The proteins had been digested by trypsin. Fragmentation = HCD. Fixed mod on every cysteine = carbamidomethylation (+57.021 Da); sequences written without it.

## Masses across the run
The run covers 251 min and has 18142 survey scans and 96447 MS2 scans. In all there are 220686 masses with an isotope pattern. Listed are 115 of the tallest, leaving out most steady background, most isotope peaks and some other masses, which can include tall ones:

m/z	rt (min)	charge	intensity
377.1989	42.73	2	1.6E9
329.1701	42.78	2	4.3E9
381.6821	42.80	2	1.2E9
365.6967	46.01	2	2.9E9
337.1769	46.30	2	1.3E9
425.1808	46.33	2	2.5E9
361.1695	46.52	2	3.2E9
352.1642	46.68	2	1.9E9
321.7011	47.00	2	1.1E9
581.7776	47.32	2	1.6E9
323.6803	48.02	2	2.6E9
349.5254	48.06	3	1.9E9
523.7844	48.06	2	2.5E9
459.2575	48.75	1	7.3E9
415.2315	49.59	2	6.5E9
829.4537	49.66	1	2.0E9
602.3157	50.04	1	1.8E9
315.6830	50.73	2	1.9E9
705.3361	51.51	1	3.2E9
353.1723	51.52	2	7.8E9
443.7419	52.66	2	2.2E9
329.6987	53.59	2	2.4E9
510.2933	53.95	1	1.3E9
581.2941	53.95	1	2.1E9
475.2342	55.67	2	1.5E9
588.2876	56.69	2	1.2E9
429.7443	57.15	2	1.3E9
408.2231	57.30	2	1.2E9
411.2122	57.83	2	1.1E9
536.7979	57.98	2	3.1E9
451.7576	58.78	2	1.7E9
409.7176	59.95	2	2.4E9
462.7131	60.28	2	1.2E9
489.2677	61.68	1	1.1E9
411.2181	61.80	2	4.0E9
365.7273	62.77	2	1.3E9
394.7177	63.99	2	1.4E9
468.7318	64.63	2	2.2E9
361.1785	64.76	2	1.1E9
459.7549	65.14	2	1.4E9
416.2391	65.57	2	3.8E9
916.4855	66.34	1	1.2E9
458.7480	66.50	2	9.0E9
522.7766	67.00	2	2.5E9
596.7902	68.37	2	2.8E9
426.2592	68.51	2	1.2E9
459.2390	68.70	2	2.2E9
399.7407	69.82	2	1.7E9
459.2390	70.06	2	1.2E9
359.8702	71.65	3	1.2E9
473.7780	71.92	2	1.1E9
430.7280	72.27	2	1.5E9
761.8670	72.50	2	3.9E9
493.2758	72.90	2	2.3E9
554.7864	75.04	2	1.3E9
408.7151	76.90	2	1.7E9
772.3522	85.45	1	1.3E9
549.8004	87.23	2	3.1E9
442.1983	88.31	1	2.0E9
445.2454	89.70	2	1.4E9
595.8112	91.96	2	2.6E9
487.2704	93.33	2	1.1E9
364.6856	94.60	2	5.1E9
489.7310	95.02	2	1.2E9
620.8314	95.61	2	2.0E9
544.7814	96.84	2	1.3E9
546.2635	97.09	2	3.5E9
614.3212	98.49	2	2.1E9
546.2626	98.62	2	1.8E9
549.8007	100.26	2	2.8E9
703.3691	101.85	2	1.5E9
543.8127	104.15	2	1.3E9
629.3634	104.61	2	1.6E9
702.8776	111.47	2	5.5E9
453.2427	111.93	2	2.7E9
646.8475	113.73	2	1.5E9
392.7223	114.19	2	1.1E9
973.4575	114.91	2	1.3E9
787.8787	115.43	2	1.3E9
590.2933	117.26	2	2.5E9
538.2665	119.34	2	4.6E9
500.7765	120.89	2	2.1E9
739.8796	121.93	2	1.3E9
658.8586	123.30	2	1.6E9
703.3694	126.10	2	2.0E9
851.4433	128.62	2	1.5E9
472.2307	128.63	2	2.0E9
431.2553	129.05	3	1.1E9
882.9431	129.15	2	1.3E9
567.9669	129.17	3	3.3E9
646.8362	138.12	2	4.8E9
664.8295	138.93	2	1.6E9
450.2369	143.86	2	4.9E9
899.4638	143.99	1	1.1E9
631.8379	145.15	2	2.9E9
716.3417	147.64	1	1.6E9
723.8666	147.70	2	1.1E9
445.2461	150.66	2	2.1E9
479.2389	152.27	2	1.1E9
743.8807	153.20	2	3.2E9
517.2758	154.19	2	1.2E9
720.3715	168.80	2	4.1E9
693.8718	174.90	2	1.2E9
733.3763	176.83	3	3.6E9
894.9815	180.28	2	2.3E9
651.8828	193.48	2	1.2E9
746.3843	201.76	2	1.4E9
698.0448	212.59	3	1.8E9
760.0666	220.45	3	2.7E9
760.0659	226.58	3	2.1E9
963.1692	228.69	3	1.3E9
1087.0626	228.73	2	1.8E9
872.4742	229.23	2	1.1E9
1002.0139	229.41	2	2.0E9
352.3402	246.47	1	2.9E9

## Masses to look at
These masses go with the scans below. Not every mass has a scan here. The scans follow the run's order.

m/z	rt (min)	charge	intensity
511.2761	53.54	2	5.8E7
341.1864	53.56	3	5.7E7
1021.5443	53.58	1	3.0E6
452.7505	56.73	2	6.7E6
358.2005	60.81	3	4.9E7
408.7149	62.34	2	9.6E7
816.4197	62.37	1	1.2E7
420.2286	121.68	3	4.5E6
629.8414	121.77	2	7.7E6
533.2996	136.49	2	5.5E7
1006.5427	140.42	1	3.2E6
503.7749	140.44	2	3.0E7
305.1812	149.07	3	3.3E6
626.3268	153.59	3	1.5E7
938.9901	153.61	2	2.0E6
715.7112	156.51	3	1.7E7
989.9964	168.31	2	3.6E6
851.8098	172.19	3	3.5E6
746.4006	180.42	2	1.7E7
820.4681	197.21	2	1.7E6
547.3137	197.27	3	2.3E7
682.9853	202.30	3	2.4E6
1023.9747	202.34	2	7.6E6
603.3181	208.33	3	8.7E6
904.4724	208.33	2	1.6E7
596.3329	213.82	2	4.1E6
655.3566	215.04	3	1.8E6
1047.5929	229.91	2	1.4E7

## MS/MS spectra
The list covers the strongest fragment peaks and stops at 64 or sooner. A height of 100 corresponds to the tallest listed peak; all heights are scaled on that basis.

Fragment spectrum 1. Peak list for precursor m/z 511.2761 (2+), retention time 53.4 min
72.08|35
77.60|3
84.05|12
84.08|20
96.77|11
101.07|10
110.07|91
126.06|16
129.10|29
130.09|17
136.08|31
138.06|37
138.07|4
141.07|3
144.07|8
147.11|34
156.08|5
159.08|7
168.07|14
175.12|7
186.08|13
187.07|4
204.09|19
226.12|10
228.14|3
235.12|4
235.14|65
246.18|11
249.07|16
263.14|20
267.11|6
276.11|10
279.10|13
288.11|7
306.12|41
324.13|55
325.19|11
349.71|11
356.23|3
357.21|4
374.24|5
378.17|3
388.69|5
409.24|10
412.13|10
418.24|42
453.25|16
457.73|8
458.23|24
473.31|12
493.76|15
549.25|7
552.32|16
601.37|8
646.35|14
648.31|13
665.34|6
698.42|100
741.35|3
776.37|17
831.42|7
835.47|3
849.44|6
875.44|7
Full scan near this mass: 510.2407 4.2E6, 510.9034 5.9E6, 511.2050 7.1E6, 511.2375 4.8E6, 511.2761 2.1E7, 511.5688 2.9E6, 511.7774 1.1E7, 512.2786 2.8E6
Ion assignments:
147.11 y1
246.18 y2
374.24 y3
473.31 y4
601.37 y5
698.42 y6
349.71 y6 2+
835.47 y7
418.24 y7 2+
187.07 b2
324.13 b3
549.25 b5
648.31 b6
776.37 b7
388.69 b7 2+
875.44 b8
129.10 y1-H2O
130.09 y1-NH3
356.23 y3-H2O
357.21 y3-NH3
306.12 b3-H2O
159.08 a2
226.12 int(PQ)
228.14 int(QV)
235.12 int(HP)
267.11 int(EH)
325.19 int(PQV)
453.25 int(PQVQ)
552.32 int(PQVQV)
72.08 imm V
84.05 imm E-H2O
84.08 imm K-NH3
101.07 imm Q
110.07 imm H
Peptide matches:
#1 GEHPQVQVK, 0.99

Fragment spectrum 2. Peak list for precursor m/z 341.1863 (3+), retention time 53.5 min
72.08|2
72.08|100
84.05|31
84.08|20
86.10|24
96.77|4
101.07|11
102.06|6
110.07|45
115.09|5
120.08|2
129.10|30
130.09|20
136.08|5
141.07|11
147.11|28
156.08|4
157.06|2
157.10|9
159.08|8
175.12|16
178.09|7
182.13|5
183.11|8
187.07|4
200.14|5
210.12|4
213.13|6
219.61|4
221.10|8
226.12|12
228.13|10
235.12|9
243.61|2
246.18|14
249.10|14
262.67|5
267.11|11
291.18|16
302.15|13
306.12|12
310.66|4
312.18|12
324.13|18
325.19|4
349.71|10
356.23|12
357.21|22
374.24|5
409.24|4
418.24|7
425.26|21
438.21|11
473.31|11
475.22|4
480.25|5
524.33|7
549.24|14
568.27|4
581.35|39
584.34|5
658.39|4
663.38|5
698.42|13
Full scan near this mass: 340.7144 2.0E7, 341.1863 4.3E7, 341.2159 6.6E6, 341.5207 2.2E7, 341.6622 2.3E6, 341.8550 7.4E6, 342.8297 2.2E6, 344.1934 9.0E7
The same neutral mass as scan 1, in a different charge state and at about the same time. Shared peaks include that scan's b5, y1, y2, y3, y4, y6, y6 2+ and y7 2+.
Ion assignments:
147.11 y1
246.18 y2
374.24 y3
473.31 y4
698.42 y6
349.71 y6 2+
418.24 y7 2+
187.07 b2
324.13 b3
549.24 b5
129.10 y1-H2O
130.09 y1-NH3
356.23 y3-H2O
357.21 y3-NH3
584.34 y5-NH3
306.12 b3-H2O
159.08 a2
200.14 int(QV-CO)
226.12 int(PQ)
228.13 int(QV)
235.12 int(HP)
249.10 int(EH-H2O)
267.11 int(EH)
325.19 int(PQV)
72.08 imm V
84.05 imm E-H2O
84.08 imm K-NH3
101.07 imm Q
102.06 imm E
110.07 imm H
Peptide matches:
#1 GEHPQVQVK, 0.99

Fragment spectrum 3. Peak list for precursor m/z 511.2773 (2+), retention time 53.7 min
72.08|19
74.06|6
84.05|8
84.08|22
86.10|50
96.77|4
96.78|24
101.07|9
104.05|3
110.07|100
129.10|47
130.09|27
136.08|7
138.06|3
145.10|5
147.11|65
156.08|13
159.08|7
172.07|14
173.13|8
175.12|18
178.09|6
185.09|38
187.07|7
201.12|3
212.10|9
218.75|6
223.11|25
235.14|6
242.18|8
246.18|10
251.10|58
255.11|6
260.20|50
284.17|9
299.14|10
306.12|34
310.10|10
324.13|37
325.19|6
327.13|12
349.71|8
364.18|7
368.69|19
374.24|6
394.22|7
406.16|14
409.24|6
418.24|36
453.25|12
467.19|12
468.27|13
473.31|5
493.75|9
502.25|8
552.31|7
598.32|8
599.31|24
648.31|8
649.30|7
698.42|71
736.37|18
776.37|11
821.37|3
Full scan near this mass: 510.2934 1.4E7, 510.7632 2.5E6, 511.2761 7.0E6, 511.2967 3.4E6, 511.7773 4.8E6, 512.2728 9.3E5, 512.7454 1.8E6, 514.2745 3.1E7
The same precursor as scan 1 and at about the same time. Recurring here: that scan's b7, y1, y2, y3, y4, y6, y6 2+ and y7 2+.
Ion assignments:
147.11 y1
246.18 y2
374.24 y3
473.31 y4
698.42 y6
349.71 y6 2+
418.24 y7 2+
187.07 b2
324.13 b3
648.31 b6
776.37 b7
129.10 y1-H2O
130.09 y1-NH3
306.12 b3-H2O
159.08 a2
325.19 int(PQV)
453.25 int(PQVQ)
552.31 int(PQVQV)
72.08 imm V
84.05 imm E-H2O
84.08 imm K-NH3
101.07 imm Q
110.07 imm H
Peptide matches:
#1 GEHPQVQVK, 0.99

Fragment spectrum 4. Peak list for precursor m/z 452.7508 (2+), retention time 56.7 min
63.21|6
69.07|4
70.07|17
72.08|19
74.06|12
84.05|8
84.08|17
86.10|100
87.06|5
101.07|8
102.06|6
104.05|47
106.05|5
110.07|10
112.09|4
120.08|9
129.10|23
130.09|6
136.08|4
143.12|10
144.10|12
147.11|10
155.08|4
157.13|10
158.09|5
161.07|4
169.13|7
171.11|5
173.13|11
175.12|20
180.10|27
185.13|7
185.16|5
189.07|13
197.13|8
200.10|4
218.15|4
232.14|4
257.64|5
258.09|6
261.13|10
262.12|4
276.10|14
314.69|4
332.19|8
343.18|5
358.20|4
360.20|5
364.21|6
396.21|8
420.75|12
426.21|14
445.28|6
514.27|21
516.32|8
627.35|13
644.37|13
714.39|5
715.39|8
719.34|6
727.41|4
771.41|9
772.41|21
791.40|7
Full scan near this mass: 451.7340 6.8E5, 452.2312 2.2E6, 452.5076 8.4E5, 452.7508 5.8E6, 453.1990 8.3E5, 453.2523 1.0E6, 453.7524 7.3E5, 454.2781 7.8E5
Ion assignments:
147.11 y1
218.15 y2
332.19 y3
445.28 y4
644.37 y6
791.40 y7
396.21 y7 2+
261.13 b2
129.10 y1-H2O
130.09 y1-NH3
627.35 y6-NH3
727.41 y7-CH4SO
364.21 y7-CH4SO 2+
197.13 b2-CH4SO
420.75 parent-CH4SO 2+
84.05 imm Q-NH3
84.08 imm K-NH3
86.10 imm L/I
87.06 imm N
101.07 imm Q
104.05 imm M
Peptide matches:
#1 IM[Oxidation]QAINAK, 0.99

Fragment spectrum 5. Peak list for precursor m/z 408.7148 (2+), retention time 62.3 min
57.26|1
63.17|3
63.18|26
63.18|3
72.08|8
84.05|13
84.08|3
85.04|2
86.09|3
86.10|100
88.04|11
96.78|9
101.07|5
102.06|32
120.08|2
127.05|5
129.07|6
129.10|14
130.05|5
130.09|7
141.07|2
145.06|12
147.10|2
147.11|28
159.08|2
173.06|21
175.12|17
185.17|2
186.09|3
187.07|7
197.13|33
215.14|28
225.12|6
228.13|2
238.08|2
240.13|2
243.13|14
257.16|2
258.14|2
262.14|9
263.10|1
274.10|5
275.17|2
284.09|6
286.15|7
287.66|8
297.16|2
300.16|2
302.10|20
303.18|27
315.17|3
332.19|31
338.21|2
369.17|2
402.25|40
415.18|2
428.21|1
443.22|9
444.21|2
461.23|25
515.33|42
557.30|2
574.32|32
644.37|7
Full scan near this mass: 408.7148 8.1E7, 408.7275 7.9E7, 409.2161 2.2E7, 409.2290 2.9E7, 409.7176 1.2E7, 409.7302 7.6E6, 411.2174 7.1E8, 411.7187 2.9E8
Ion assignments:
175.12 y1
303.18 y2
402.25 y3
515.33 y4
644.37 y5
173.06 b2
302.10 b3
415.18 b4
286.15 y2-NH3
284.09 b3-H2O
88.04 a1
145.06 a2
274.10 a3
159.08 int(GE-CO)
187.07 int(GE)
215.14 int(EL-CO)
225.12 int(EL-H2O)
228.13 int(VQ)
243.13 int(EL)
300.16 int(GEL)
72.08 imm V
84.05 imm E-H2O
86.10 imm L/I
101.07 imm Q
102.06 imm E
Peptide matches:
#1 DGELVQR, 0.98

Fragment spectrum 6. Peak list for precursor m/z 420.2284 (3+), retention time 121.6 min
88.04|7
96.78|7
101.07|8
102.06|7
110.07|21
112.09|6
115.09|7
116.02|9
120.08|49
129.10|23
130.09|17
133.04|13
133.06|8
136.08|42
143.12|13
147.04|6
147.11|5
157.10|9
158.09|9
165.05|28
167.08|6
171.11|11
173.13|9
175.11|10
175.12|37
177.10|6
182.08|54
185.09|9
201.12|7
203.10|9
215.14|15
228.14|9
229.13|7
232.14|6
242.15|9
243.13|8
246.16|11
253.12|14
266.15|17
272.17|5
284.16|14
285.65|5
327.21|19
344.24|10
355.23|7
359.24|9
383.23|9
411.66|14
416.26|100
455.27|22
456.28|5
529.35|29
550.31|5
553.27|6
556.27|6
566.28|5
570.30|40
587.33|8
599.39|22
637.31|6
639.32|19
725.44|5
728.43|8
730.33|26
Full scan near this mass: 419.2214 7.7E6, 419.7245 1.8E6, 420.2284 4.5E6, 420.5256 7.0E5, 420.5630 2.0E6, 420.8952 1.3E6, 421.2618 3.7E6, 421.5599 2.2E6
Ion assignments:
175.12 y1
246.16 y2
359.24 y3
416.26 y4
529.35 y5
327.21 b3
455.27 b4
228.14 b4 2+
570.30 b5
285.65 b5 2+
730.33 b6
158.09 y1-NH3
229.13 y2-NH3
553.27 b5-NH3
242.15 int(GIA)
355.23 int(LGIA)
88.04 imm D
101.07 imm Q
112.09 imm R-NH3
133.04 imm C(cam)
Peptide matches:
#1 RGLQDCLGIAR, 0.99

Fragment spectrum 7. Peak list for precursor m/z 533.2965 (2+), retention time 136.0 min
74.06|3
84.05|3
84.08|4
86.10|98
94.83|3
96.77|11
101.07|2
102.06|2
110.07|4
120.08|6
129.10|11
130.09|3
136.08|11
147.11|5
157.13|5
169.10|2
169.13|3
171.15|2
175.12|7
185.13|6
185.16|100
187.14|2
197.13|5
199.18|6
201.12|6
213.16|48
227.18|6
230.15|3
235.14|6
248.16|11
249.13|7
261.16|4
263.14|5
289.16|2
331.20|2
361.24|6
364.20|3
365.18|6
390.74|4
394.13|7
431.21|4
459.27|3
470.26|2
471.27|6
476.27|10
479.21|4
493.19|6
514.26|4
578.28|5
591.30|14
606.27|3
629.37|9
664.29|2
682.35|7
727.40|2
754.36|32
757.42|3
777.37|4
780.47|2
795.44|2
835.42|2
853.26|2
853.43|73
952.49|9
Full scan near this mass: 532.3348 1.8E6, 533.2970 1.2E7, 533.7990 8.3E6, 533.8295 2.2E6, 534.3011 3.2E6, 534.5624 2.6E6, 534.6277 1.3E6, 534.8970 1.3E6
Ion assignments:
147.11 y1
248.16 y2
361.24 y3
476.27 y4
591.30 y5
754.36 y6
853.43 y7
952.49 y8
213.16 b2
129.10 y1-H2O
130.09 y1-NH3
230.15 y2-H2O
835.42 y7-H2O
185.16 a2
235.14 int(VY-CO)
263.14 int(VY)
394.13 int(YDD)
493.19 int(VYDD)
74.06 imm T
84.08 imm K-NH3
86.10 imm L/I
136.08 imm Y
Peptide matches:
#1 LVVYDDLTK, 0.99

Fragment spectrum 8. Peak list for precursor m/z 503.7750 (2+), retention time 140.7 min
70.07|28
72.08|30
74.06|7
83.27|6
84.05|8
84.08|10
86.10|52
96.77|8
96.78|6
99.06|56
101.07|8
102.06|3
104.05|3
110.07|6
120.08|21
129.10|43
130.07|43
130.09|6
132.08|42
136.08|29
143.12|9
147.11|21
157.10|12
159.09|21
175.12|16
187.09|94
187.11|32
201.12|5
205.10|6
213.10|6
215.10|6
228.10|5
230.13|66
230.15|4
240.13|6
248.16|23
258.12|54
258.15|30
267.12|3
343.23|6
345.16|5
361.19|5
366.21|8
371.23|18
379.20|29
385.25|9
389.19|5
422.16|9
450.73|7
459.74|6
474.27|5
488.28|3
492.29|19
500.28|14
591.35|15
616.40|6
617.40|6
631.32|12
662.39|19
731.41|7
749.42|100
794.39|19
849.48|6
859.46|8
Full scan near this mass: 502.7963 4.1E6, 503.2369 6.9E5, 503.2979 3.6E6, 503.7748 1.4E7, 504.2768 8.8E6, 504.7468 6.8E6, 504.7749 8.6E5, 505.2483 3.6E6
Ion assignments:
147.11 y1
248.16 y2
379.20 y3
492.29 y4
591.35 y5
662.39 y6
749.42 y7
258.12 b2
345.16 b3
129.10 y1-H2O
130.09 y1-NH3
230.15 y2-H2O
361.19 y3-H2O
474.27 y4-H2O
731.41 y7-H2O
366.21 y7-H2O 2+
459.74 y8-NH3 2+
230.13 a2
240.13 int(SAV-H2O)
258.15 int(SAV)
371.23 int(SAVI)
72.08 imm V
74.06 imm T
84.08 imm K-NH3
86.10 imm L/I
104.05 imm M
159.09 imm W
Peptide matches:
#1 AWSAVIMTK, 0.99

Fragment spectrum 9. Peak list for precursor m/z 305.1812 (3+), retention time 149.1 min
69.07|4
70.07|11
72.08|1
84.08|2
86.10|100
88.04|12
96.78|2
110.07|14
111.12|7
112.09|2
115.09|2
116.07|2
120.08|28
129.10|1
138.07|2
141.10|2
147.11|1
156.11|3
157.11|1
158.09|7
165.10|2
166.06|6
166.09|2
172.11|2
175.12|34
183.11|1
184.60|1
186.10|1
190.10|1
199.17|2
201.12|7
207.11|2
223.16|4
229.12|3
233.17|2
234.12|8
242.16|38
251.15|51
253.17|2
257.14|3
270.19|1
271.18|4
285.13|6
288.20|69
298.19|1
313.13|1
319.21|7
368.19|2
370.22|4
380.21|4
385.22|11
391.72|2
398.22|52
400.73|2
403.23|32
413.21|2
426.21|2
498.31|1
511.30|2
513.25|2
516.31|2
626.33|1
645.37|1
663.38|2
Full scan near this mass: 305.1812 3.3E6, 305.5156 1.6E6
Ion assignments:
175.12 y1
288.20 y2
403.23 y3
516.31 y4
663.38 y5
251.15 b2
398.22 b3
511.30 b4
626.33 b5
157.11 y1-H2O
158.09 y1-NH3
270.19 y2-H2O
271.18 y2-NH3
385.22 y3-H2O
498.31 y4-H2O
645.37 y5-H2O
380.21 b3-H2O
223.16 a2
370.22 a3
201.12 int(LD-CO)
229.12 int(LD)
86.10 imm L/I
88.04 imm D
110.07 imm H
112.09 imm R-NH3
120.08 imm F
Peptide matches:
#1 HIFLDLR, 0.65
#2 HILFDLR, 0.10
#3 something unlisted, 0.25

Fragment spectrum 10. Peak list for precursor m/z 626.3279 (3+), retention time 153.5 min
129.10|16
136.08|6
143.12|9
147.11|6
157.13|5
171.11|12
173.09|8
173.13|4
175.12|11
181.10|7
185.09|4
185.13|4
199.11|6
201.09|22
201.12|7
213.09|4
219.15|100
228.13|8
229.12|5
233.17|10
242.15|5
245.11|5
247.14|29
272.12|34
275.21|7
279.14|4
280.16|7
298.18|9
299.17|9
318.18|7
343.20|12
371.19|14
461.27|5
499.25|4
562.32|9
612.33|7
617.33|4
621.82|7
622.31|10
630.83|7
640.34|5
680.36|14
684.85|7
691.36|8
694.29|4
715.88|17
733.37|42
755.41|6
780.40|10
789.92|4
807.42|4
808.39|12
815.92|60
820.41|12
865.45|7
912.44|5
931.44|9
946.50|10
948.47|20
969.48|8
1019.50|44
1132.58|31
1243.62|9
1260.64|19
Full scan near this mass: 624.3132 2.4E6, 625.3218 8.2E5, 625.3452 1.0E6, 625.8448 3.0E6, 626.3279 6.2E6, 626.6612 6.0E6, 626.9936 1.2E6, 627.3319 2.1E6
Ion assignments:
147.11 y1
275.21 y2
461.27 y4
562.32 y5
691.36 y6
820.41 y7
948.47 y8
1019.50 y9
1132.58 y10
1260.64 y11
630.83 y11 2+
680.36 y12 2+
715.88 y13 2+
780.40 y14 2+
815.92 y15 2+
865.45 y16 2+
247.14 b2
318.18 b3
617.33 b6
129.10 y1-H2O
931.44 y8-NH3
1243.62 y11-NH3
621.82 y11-H2O 2+
622.31 y11-NH3 2+
219.15 a2
143.12 int(VA-CO)
157.13 int(LA-CO)
171.11 int(VA)
173.09 int(AE-CO)
185.13 int(LA)
201.09 int(AE)
228.13 int(VQ)
242.15 int(QL)
272.12 int(AEA)
299.17 int(AVQ)
371.19 int(VAEA)
Peptide matches:
#1 FVAEAVQLAQEETGEKK, 0.99

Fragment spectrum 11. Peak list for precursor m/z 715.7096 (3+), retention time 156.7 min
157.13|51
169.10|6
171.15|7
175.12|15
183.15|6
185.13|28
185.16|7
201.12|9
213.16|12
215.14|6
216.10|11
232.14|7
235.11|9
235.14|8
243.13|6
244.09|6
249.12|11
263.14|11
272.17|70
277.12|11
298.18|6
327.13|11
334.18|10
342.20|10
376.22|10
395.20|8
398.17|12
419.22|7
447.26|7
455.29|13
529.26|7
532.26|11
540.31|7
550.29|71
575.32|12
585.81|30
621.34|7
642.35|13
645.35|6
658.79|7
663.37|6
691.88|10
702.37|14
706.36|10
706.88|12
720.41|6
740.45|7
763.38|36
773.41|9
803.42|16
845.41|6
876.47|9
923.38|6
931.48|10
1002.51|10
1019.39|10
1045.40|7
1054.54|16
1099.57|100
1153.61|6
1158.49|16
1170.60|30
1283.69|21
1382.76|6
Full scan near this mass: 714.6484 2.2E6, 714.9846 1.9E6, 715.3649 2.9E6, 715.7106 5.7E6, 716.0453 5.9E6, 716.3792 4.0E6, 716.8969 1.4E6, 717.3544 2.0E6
Ion assignments:
175.12 y1
232.14 y2
395.20 y3
532.26 y4
645.35 y5
702.37 y6
803.42 y7
931.48 y8
1002.51 y9
1099.57 y10
550.29 y10 2+
1170.60 y11
585.81 y11 2+
1283.69 y12
1382.76 y13
691.88 y13 2+
773.41 y14 2+
185.13 b2
529.26 b5
845.41 b8-NH3
157.13 a2
169.10 int(AP)
185.16 int(VL-CO)
213.16 int(VL)
215.14 int(IE-CO)
216.10 int(NT)
235.11 int(AY)
235.14 int(YV-CO)
243.13 int(IE)
244.09 int(EN)
263.14 int(YV)
334.18 int(AYV)
376.22 int(YVL)
447.26 int(AYVL)
Peptide matches:
#1 AIENTAYVLAPAQTGLHYGR, 0.99

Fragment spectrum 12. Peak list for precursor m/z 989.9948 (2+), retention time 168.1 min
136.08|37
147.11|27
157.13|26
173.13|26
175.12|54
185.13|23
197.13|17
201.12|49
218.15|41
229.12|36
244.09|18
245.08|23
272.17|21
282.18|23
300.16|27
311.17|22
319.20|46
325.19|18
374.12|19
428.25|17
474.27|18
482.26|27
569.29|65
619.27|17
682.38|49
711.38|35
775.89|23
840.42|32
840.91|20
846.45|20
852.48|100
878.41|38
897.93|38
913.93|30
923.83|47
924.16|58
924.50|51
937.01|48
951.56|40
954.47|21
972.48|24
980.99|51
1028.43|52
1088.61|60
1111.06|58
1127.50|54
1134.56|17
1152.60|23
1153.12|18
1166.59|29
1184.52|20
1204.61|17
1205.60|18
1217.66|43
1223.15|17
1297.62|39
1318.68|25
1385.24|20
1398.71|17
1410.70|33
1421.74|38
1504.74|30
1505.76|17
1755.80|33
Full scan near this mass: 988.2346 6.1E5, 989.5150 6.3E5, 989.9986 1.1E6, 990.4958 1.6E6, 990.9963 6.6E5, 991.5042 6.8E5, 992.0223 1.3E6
Ion assignments:
147.11 y1
218.15 y2
319.20 y3
482.26 y4
569.29 y5
682.38 y6
852.48 y8
951.56 y9
1088.61 y10
1217.66 y11
1421.74 y13
711.38 y13 2+
775.89 y14 2+
840.42 y15 2+
897.93 y16 2+
954.47 y17 2+
185.13 b2
300.16 b3
1028.43 b9
1127.50 b10
1184.52 b11
1297.62 b12
1410.70 b13
201.12 y2-NH3
157.13 a2
980.99 parent-H2O 2+
229.12 int(LD)
245.08 int(DE)
374.12 int(DEE)
136.08 imm Y
Peptide matches:
#1 ALDEEGFEHVGIISYTAK, 0.99

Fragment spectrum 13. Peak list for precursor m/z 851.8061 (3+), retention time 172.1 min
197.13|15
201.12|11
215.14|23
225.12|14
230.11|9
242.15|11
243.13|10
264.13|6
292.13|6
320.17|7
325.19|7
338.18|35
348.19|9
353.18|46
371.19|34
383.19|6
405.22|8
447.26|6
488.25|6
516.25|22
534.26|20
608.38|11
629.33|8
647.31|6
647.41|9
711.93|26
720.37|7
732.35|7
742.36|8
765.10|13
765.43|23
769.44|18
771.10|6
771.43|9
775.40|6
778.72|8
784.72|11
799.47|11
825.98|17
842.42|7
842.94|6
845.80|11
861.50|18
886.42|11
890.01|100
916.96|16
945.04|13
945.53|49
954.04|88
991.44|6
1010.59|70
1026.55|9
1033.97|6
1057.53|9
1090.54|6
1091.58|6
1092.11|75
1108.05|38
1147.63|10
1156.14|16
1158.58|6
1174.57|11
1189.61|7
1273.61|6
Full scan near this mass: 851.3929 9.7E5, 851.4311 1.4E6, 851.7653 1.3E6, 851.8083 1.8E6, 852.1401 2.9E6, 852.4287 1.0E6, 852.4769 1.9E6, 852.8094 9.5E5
Ion assignments:
348.19 y4
447.26 y5
647.41 y13 2+
711.93 y14 2+
769.44 y15 2+
825.98 y16 2+
861.50 y17 2+
890.01 y18 2+
954.04 y19 2+
1010.59 y20 2+
1092.11 y21 2+
1156.14 y22 2+
771.10 y22 3+
243.13 b2
371.19 b3
534.26 b4
775.40 b6
945.04 y19-H2O 2+
945.53 y19-NH3 2+
1147.63 y22-NH3 2+
225.12 b2-H2O
353.18 b3-H2O
516.25 b4-H2O
629.33 b5-H2O
886.42 b8-NH3
215.14 a2
845.80 parent-H2O 3+
242.15 int(LQ)
264.13 int(QY-CO)
292.13 int(QY)
405.22 int(LQY)
771.43 y22 3+ iso1
Peptide matches:
#1 ELQYLQGAIDEPKRPLAAIVGGSK, 0.98

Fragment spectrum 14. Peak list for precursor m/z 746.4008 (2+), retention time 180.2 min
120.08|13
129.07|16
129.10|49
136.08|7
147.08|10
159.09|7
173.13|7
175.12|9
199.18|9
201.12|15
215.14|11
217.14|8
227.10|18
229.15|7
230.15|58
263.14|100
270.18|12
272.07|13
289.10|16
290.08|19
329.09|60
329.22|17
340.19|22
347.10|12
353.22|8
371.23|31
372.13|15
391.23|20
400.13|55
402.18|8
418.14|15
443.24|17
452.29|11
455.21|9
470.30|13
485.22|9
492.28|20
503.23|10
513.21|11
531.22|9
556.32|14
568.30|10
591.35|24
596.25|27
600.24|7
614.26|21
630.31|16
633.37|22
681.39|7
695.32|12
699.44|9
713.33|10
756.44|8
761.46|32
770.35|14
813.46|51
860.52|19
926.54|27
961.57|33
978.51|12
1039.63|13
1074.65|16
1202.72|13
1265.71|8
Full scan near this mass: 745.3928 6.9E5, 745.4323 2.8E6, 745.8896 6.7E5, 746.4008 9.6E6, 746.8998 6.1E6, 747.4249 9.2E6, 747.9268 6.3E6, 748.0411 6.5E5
Ion assignments:
263.14 y2
391.23 y3
492.28 y4
591.35 y5
761.46 y7
860.52 y8
961.57 y9
1074.65 y10
1202.72 y12
290.08 b2
347.10 b3
418.14 b4
531.22 b5
272.07 b2-H2O
329.09 b3-H2O
400.13 b4-H2O
513.21 b5-H2O
614.26 b6-H2O
713.33 b7-H2O
770.35 b8-H2O
503.23 a5
129.07 int(GA)
173.13 int(TV-CO)
201.12 int(TV)
215.14 int(LT)
230.15 int(TK)
270.18 int(VGI)
289.10 int(CGA)
329.22 int(VTK)
371.23 int(LTVG)
402.18 int(CGAL)
120.08 imm F
Peptide matches:
#1 ECGALTVGIVTKPF, 0.99

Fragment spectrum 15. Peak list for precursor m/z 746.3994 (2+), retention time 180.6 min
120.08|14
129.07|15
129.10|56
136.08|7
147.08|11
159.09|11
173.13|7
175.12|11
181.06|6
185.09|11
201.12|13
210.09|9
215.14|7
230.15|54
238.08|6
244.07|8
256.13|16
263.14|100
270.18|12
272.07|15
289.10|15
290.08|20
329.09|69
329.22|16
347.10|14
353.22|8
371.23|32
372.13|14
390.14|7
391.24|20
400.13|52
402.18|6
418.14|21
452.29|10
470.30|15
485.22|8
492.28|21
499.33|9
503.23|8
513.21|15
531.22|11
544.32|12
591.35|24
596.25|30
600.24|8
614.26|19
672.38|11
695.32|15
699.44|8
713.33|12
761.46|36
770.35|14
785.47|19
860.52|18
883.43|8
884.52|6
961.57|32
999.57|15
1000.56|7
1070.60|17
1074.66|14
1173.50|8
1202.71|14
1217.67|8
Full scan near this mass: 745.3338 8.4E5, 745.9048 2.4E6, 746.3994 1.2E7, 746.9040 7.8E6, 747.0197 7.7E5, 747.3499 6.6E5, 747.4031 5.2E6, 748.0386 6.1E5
The same precursor as scan 14 and at about the same time. The peaks in common include that scan's y3, y4, y5, y7, y8, y9, y10 and y12.
Ion assignments:
263.14 y2
391.24 y3
492.28 y4
591.35 y5
761.46 y7
860.52 y8
961.57 y9
1074.66 y10
1202.71 y12
290.08 b2
347.10 b3
418.14 b4
531.22 b5
272.07 b2-H2O
329.09 b3-H2O
400.13 b4-H2O
513.21 b5-H2O
614.26 b6-H2O
713.33 b7-H2O
770.35 b8-H2O
883.43 b9-H2O
390.14 a4
503.23 a5
129.07 int(GA)
173.13 int(TV-CO)
201.12 int(TV)
215.14 int(LT)
230.15 int(TK)
270.18 int(VGI)
289.10 int(CGA)
329.22 int(VTK)
371.23 int(LTVG)
402.18 int(CGAL)
120.08 imm F
Peptide matches:
#1 ECGALTVGIVTKPF, 0.99

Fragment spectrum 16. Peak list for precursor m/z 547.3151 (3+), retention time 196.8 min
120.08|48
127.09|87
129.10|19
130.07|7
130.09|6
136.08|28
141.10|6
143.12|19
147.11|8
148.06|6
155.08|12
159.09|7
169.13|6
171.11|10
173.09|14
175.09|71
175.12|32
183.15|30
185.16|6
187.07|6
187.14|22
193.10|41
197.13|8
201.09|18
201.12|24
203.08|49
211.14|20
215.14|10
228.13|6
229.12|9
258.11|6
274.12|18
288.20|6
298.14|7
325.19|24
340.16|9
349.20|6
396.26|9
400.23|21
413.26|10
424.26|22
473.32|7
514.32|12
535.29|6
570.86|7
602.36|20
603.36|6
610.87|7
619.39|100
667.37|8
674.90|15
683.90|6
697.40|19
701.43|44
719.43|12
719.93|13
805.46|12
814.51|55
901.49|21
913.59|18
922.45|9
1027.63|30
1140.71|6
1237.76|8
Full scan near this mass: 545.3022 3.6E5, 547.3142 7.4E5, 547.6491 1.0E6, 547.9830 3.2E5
Ion assignments:
175.12 y1
473.32 y4
602.36 y5
701.43 y6
814.51 y7
913.59 y8
1027.63 y9
514.32 y9 2+
1140.71 y10
570.86 y10 2+
1237.76 y11
619.39 y11 2+
683.90 y12 2+
719.43 y13 2+
203.08 b2
274.12 b3
610.87 y11-NH3 2+
674.90 y12-H2O 2+
175.09 a2
143.12 int(AV-CO)
171.11 int(AV)
173.09 int(AE-CO)
183.15 int(PL-CO)
201.09 int(AE)
201.12 int(VE-CO)
211.14 int(PL)
228.13 int(LN)
229.12 int(VE)
298.14 int(AEP)
325.19 int(PLN)
424.26 int(PLNV)
719.93 y13 2+ iso1
Peptide matches:
#1 AMAEPLNVIVEAVKR, 0.99

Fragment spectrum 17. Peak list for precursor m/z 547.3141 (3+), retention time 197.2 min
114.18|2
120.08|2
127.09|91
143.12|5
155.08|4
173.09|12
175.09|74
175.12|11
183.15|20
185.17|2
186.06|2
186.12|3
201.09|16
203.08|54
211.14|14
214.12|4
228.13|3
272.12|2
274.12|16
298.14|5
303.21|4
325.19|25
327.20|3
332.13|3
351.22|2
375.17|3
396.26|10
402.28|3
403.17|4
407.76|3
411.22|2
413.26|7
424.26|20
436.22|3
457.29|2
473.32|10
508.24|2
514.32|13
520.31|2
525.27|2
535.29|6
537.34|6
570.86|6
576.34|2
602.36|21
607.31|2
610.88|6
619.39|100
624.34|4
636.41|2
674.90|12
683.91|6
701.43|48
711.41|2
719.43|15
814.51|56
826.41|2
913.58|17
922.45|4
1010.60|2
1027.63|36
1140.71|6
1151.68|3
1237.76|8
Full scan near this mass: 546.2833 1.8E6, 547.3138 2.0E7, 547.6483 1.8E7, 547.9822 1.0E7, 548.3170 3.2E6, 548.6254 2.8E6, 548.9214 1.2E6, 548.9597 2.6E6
The same precursor as scan 16 and at about the same time. Recurring here: that scan's y9, y9 2+, y10, y10 2+, y11, y11 2+, y12 2+ and y13 2+.
Ion assignments:
175.12 y1
303.21 y2
402.28 y3
473.32 y4
602.36 y5
701.43 y6
351.22 y6 2+
814.51 y7
407.76 y7 2+
913.58 y8
457.29 y8 2+
1027.63 y9
514.32 y9 2+
1140.71 y10
570.86 y10 2+
1237.76 y11
619.39 y11 2+
683.91 y12 2+
719.43 y13 2+
203.08 b2
274.12 b3
403.17 b4
826.41 b8
1010.60 y9-NH3
610.88 y11-NH3 2+
674.90 y12-H2O 2+
175.09 a2
375.17 a4
173.09 int(AE-CO)
183.15 int(PL-CO)
186.12 int(NV-CO)
201.09 int(AE)
211.14 int(PL)
214.12 int(NV)
228.13 int(LN)
298.14 int(AEP)
325.19 int(PLN)
327.20 int(LNV)
332.13 int(MAE)
411.22 int(AEPL)
424.26 int(PLNV)
537.34 int(PLNVI)
636.41 int(PLNVIV)
Peptide matches:
#1 AMAEPLNVIVEAVKR, 0.99

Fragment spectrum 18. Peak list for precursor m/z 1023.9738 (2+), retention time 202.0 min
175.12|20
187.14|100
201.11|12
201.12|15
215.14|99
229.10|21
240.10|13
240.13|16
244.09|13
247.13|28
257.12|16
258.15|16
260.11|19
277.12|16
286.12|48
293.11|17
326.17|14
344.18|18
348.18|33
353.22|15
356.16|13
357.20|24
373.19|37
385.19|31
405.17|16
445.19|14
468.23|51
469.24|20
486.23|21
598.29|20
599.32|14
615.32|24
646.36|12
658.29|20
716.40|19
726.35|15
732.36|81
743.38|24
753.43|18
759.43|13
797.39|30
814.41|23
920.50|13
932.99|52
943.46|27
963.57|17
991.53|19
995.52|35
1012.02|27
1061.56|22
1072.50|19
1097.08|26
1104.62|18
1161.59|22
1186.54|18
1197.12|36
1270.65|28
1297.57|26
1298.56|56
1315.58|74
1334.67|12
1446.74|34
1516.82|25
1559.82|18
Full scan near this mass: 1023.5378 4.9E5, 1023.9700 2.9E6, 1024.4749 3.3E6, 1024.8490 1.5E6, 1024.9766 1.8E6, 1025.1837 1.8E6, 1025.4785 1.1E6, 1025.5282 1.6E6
Ion assignments: -
Peptide matches: unidentified

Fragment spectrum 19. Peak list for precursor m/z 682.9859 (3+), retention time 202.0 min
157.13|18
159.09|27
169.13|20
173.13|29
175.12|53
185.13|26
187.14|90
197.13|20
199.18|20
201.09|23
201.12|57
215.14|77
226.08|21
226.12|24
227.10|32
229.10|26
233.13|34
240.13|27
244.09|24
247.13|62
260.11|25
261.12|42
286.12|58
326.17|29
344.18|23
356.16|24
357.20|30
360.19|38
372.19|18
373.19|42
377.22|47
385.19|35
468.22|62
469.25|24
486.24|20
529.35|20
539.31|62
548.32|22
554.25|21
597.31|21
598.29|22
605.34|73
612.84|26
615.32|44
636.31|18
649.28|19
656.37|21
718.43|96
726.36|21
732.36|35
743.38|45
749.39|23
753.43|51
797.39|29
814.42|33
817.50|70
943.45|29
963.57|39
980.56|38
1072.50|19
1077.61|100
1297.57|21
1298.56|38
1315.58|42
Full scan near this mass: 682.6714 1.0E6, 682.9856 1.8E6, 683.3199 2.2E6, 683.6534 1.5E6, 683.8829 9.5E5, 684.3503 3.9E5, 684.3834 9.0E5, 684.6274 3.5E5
Ion assignments: -
Peptide matches: unidentified

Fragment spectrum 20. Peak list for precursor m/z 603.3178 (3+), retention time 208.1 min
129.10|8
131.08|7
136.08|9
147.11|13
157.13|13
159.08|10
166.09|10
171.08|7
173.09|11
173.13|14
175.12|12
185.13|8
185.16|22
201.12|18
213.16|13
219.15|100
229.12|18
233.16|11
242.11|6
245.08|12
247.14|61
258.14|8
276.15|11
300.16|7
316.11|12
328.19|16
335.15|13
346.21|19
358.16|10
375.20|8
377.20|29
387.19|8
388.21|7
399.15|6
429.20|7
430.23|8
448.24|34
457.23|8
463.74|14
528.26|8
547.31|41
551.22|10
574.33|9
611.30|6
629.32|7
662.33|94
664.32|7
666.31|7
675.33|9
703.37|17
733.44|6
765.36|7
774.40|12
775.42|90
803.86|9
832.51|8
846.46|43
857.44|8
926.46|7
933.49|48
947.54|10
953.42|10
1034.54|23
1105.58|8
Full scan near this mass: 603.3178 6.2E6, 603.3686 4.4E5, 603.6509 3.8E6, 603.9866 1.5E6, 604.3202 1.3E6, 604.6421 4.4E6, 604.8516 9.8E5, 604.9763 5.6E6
Ion assignments:
147.11 y1
276.15 y2
377.20 y3
448.24 y4
547.31 y5
662.33 y6
775.42 y7
388.21 y7 2+
846.46 y8
933.49 y9
1034.54 y10
1105.58 y11
247.14 b2
346.21 b3
574.33 b5
703.37 b6
774.40 b7
129.10 y1-H2O
258.14 y2-H2O
430.23 y4-H2O
666.31 y13-H2O 2+
857.44 b8-H2O
219.15 a2
131.08 int(SA-CO)
157.13 int(AL-CO)
159.08 int(SA)
173.09 int(AT)
185.13 int(AL)
185.16 int(VL-CO)
201.12 int(LD-CO)
213.16 int(VL)
229.12 int(LD)
245.08 int(DE)
300.16 int(ALD)
316.11 int(DEA)
328.19 int(VLD)
358.16 int(LDE)
387.19 int(SALD)
429.20 int(LDEA)
457.23 int(VLDE)
Peptide matches:
#1 FVVLDEATSALDVATEK, 0.99

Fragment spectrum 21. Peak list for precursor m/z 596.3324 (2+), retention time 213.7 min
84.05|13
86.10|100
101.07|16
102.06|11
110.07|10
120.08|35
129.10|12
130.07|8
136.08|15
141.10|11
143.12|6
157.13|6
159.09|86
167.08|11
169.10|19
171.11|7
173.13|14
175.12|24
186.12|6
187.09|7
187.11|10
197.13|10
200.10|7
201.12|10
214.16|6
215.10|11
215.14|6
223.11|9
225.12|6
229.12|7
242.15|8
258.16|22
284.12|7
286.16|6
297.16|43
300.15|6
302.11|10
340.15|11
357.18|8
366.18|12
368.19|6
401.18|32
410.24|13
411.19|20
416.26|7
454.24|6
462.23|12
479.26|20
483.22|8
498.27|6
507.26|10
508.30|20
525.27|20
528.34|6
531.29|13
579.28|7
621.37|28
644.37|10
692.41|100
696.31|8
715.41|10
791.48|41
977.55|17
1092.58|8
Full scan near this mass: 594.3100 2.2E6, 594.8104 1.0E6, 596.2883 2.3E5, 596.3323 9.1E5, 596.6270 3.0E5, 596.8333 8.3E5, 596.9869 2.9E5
Ion assignments:
175.12 y1
621.37 y5
692.41 y6
791.48 y7
977.55 y8
1092.58 y9
215.10 b2
401.18 b3
187.11 a2
143.12 int(VA-CO)
171.11 int(VA)
173.13 int(LS-CO)
201.12 int(LS)
258.16 int(WV-CO)
286.16 int(WV)
302.11 int(DW)
86.10 imm L/I
120.08 imm F
159.09 imm W
Peptide matches:
#1 VDWVALSFVR, 0.99

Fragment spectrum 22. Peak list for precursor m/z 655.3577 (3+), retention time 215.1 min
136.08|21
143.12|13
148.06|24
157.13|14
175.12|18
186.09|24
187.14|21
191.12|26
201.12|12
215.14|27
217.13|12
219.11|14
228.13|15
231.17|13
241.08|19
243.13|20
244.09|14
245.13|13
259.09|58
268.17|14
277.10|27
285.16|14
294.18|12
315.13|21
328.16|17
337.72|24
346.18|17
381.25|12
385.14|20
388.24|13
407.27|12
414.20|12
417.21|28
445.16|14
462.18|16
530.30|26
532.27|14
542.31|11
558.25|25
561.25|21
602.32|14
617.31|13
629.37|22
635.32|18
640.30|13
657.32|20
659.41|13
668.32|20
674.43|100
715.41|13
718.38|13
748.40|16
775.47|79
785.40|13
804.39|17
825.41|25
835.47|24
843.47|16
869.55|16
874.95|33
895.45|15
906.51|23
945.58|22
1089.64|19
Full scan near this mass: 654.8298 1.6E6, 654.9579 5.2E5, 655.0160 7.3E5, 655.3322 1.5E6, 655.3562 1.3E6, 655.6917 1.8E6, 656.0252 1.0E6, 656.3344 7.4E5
Ion assignments:
294.18 y2
407.27 y3
674.43 y6
337.72 y6 2+
775.47 y7
388.24 y7 2+
945.58 y9
1089.64 y11
558.25 b6
657.32 b7
804.39 b8
640.30 b7-NH3
268.17 int(PGL)
381.25 int(PGLL)
Peptide matches:
#1 ASGENVVFAGSGITPGLLFK, 0.90

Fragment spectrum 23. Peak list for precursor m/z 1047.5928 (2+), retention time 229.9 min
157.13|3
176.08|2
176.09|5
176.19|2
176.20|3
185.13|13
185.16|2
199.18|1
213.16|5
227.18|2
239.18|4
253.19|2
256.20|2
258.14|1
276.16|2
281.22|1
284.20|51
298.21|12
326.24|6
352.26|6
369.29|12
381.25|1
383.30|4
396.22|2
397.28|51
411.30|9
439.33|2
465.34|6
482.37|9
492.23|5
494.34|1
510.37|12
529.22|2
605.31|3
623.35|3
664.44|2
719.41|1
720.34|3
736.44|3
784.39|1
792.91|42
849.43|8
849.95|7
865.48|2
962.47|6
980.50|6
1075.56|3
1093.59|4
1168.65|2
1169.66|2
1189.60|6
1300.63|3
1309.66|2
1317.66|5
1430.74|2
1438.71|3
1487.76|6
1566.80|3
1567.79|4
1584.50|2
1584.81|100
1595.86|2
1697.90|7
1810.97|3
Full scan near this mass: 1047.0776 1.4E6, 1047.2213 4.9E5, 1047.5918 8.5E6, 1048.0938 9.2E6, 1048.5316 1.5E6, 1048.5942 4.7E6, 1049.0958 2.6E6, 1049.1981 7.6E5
Ion assignments: -
Peptide matches: unassigned

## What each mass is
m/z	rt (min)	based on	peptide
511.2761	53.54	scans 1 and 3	GEHPQVQVK
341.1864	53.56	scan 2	GEHPQVQVK
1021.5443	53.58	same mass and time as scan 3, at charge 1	GEHPQVQVK
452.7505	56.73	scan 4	IM[Oxidation]QAINAK
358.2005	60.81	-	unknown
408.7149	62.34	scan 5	DGELVQR
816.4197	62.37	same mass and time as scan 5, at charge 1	DGELVQR
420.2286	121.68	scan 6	RGLQDCLGIAR
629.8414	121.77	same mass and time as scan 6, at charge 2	RGLQDCLGIAR
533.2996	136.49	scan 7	LVVYDDLTK
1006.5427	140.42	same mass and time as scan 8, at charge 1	AWSAVIMTK
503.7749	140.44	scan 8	AWSAVIMTK
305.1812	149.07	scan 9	HIFLDLR (uncertain)
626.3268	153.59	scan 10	FVAEAVQLAQEETGEKK
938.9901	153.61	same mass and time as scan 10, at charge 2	FVAEAVQLAQEETGEKK
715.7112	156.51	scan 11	AIENTAYVLAPAQTGLHYGR
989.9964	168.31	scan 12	ALDEEGFEHVGIISYTAK
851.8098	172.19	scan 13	ELQYLQGAIDEPKRPLAAIVGGSK
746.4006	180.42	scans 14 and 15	ECGALTVGIVTKPF
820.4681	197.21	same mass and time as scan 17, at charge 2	AMAEPLNVIVEAVKR
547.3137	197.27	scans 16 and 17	AMAEPLNVIVEAVKR
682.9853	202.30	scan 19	unknown
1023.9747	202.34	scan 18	unknown
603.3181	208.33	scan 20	FVVLDEATSALDVATEK
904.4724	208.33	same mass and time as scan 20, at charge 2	FVVLDEATSALDVATEK
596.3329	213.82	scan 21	VDWVALSFVR
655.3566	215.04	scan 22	ASGENVVFAGSGITPGLLFK
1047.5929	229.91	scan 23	unknown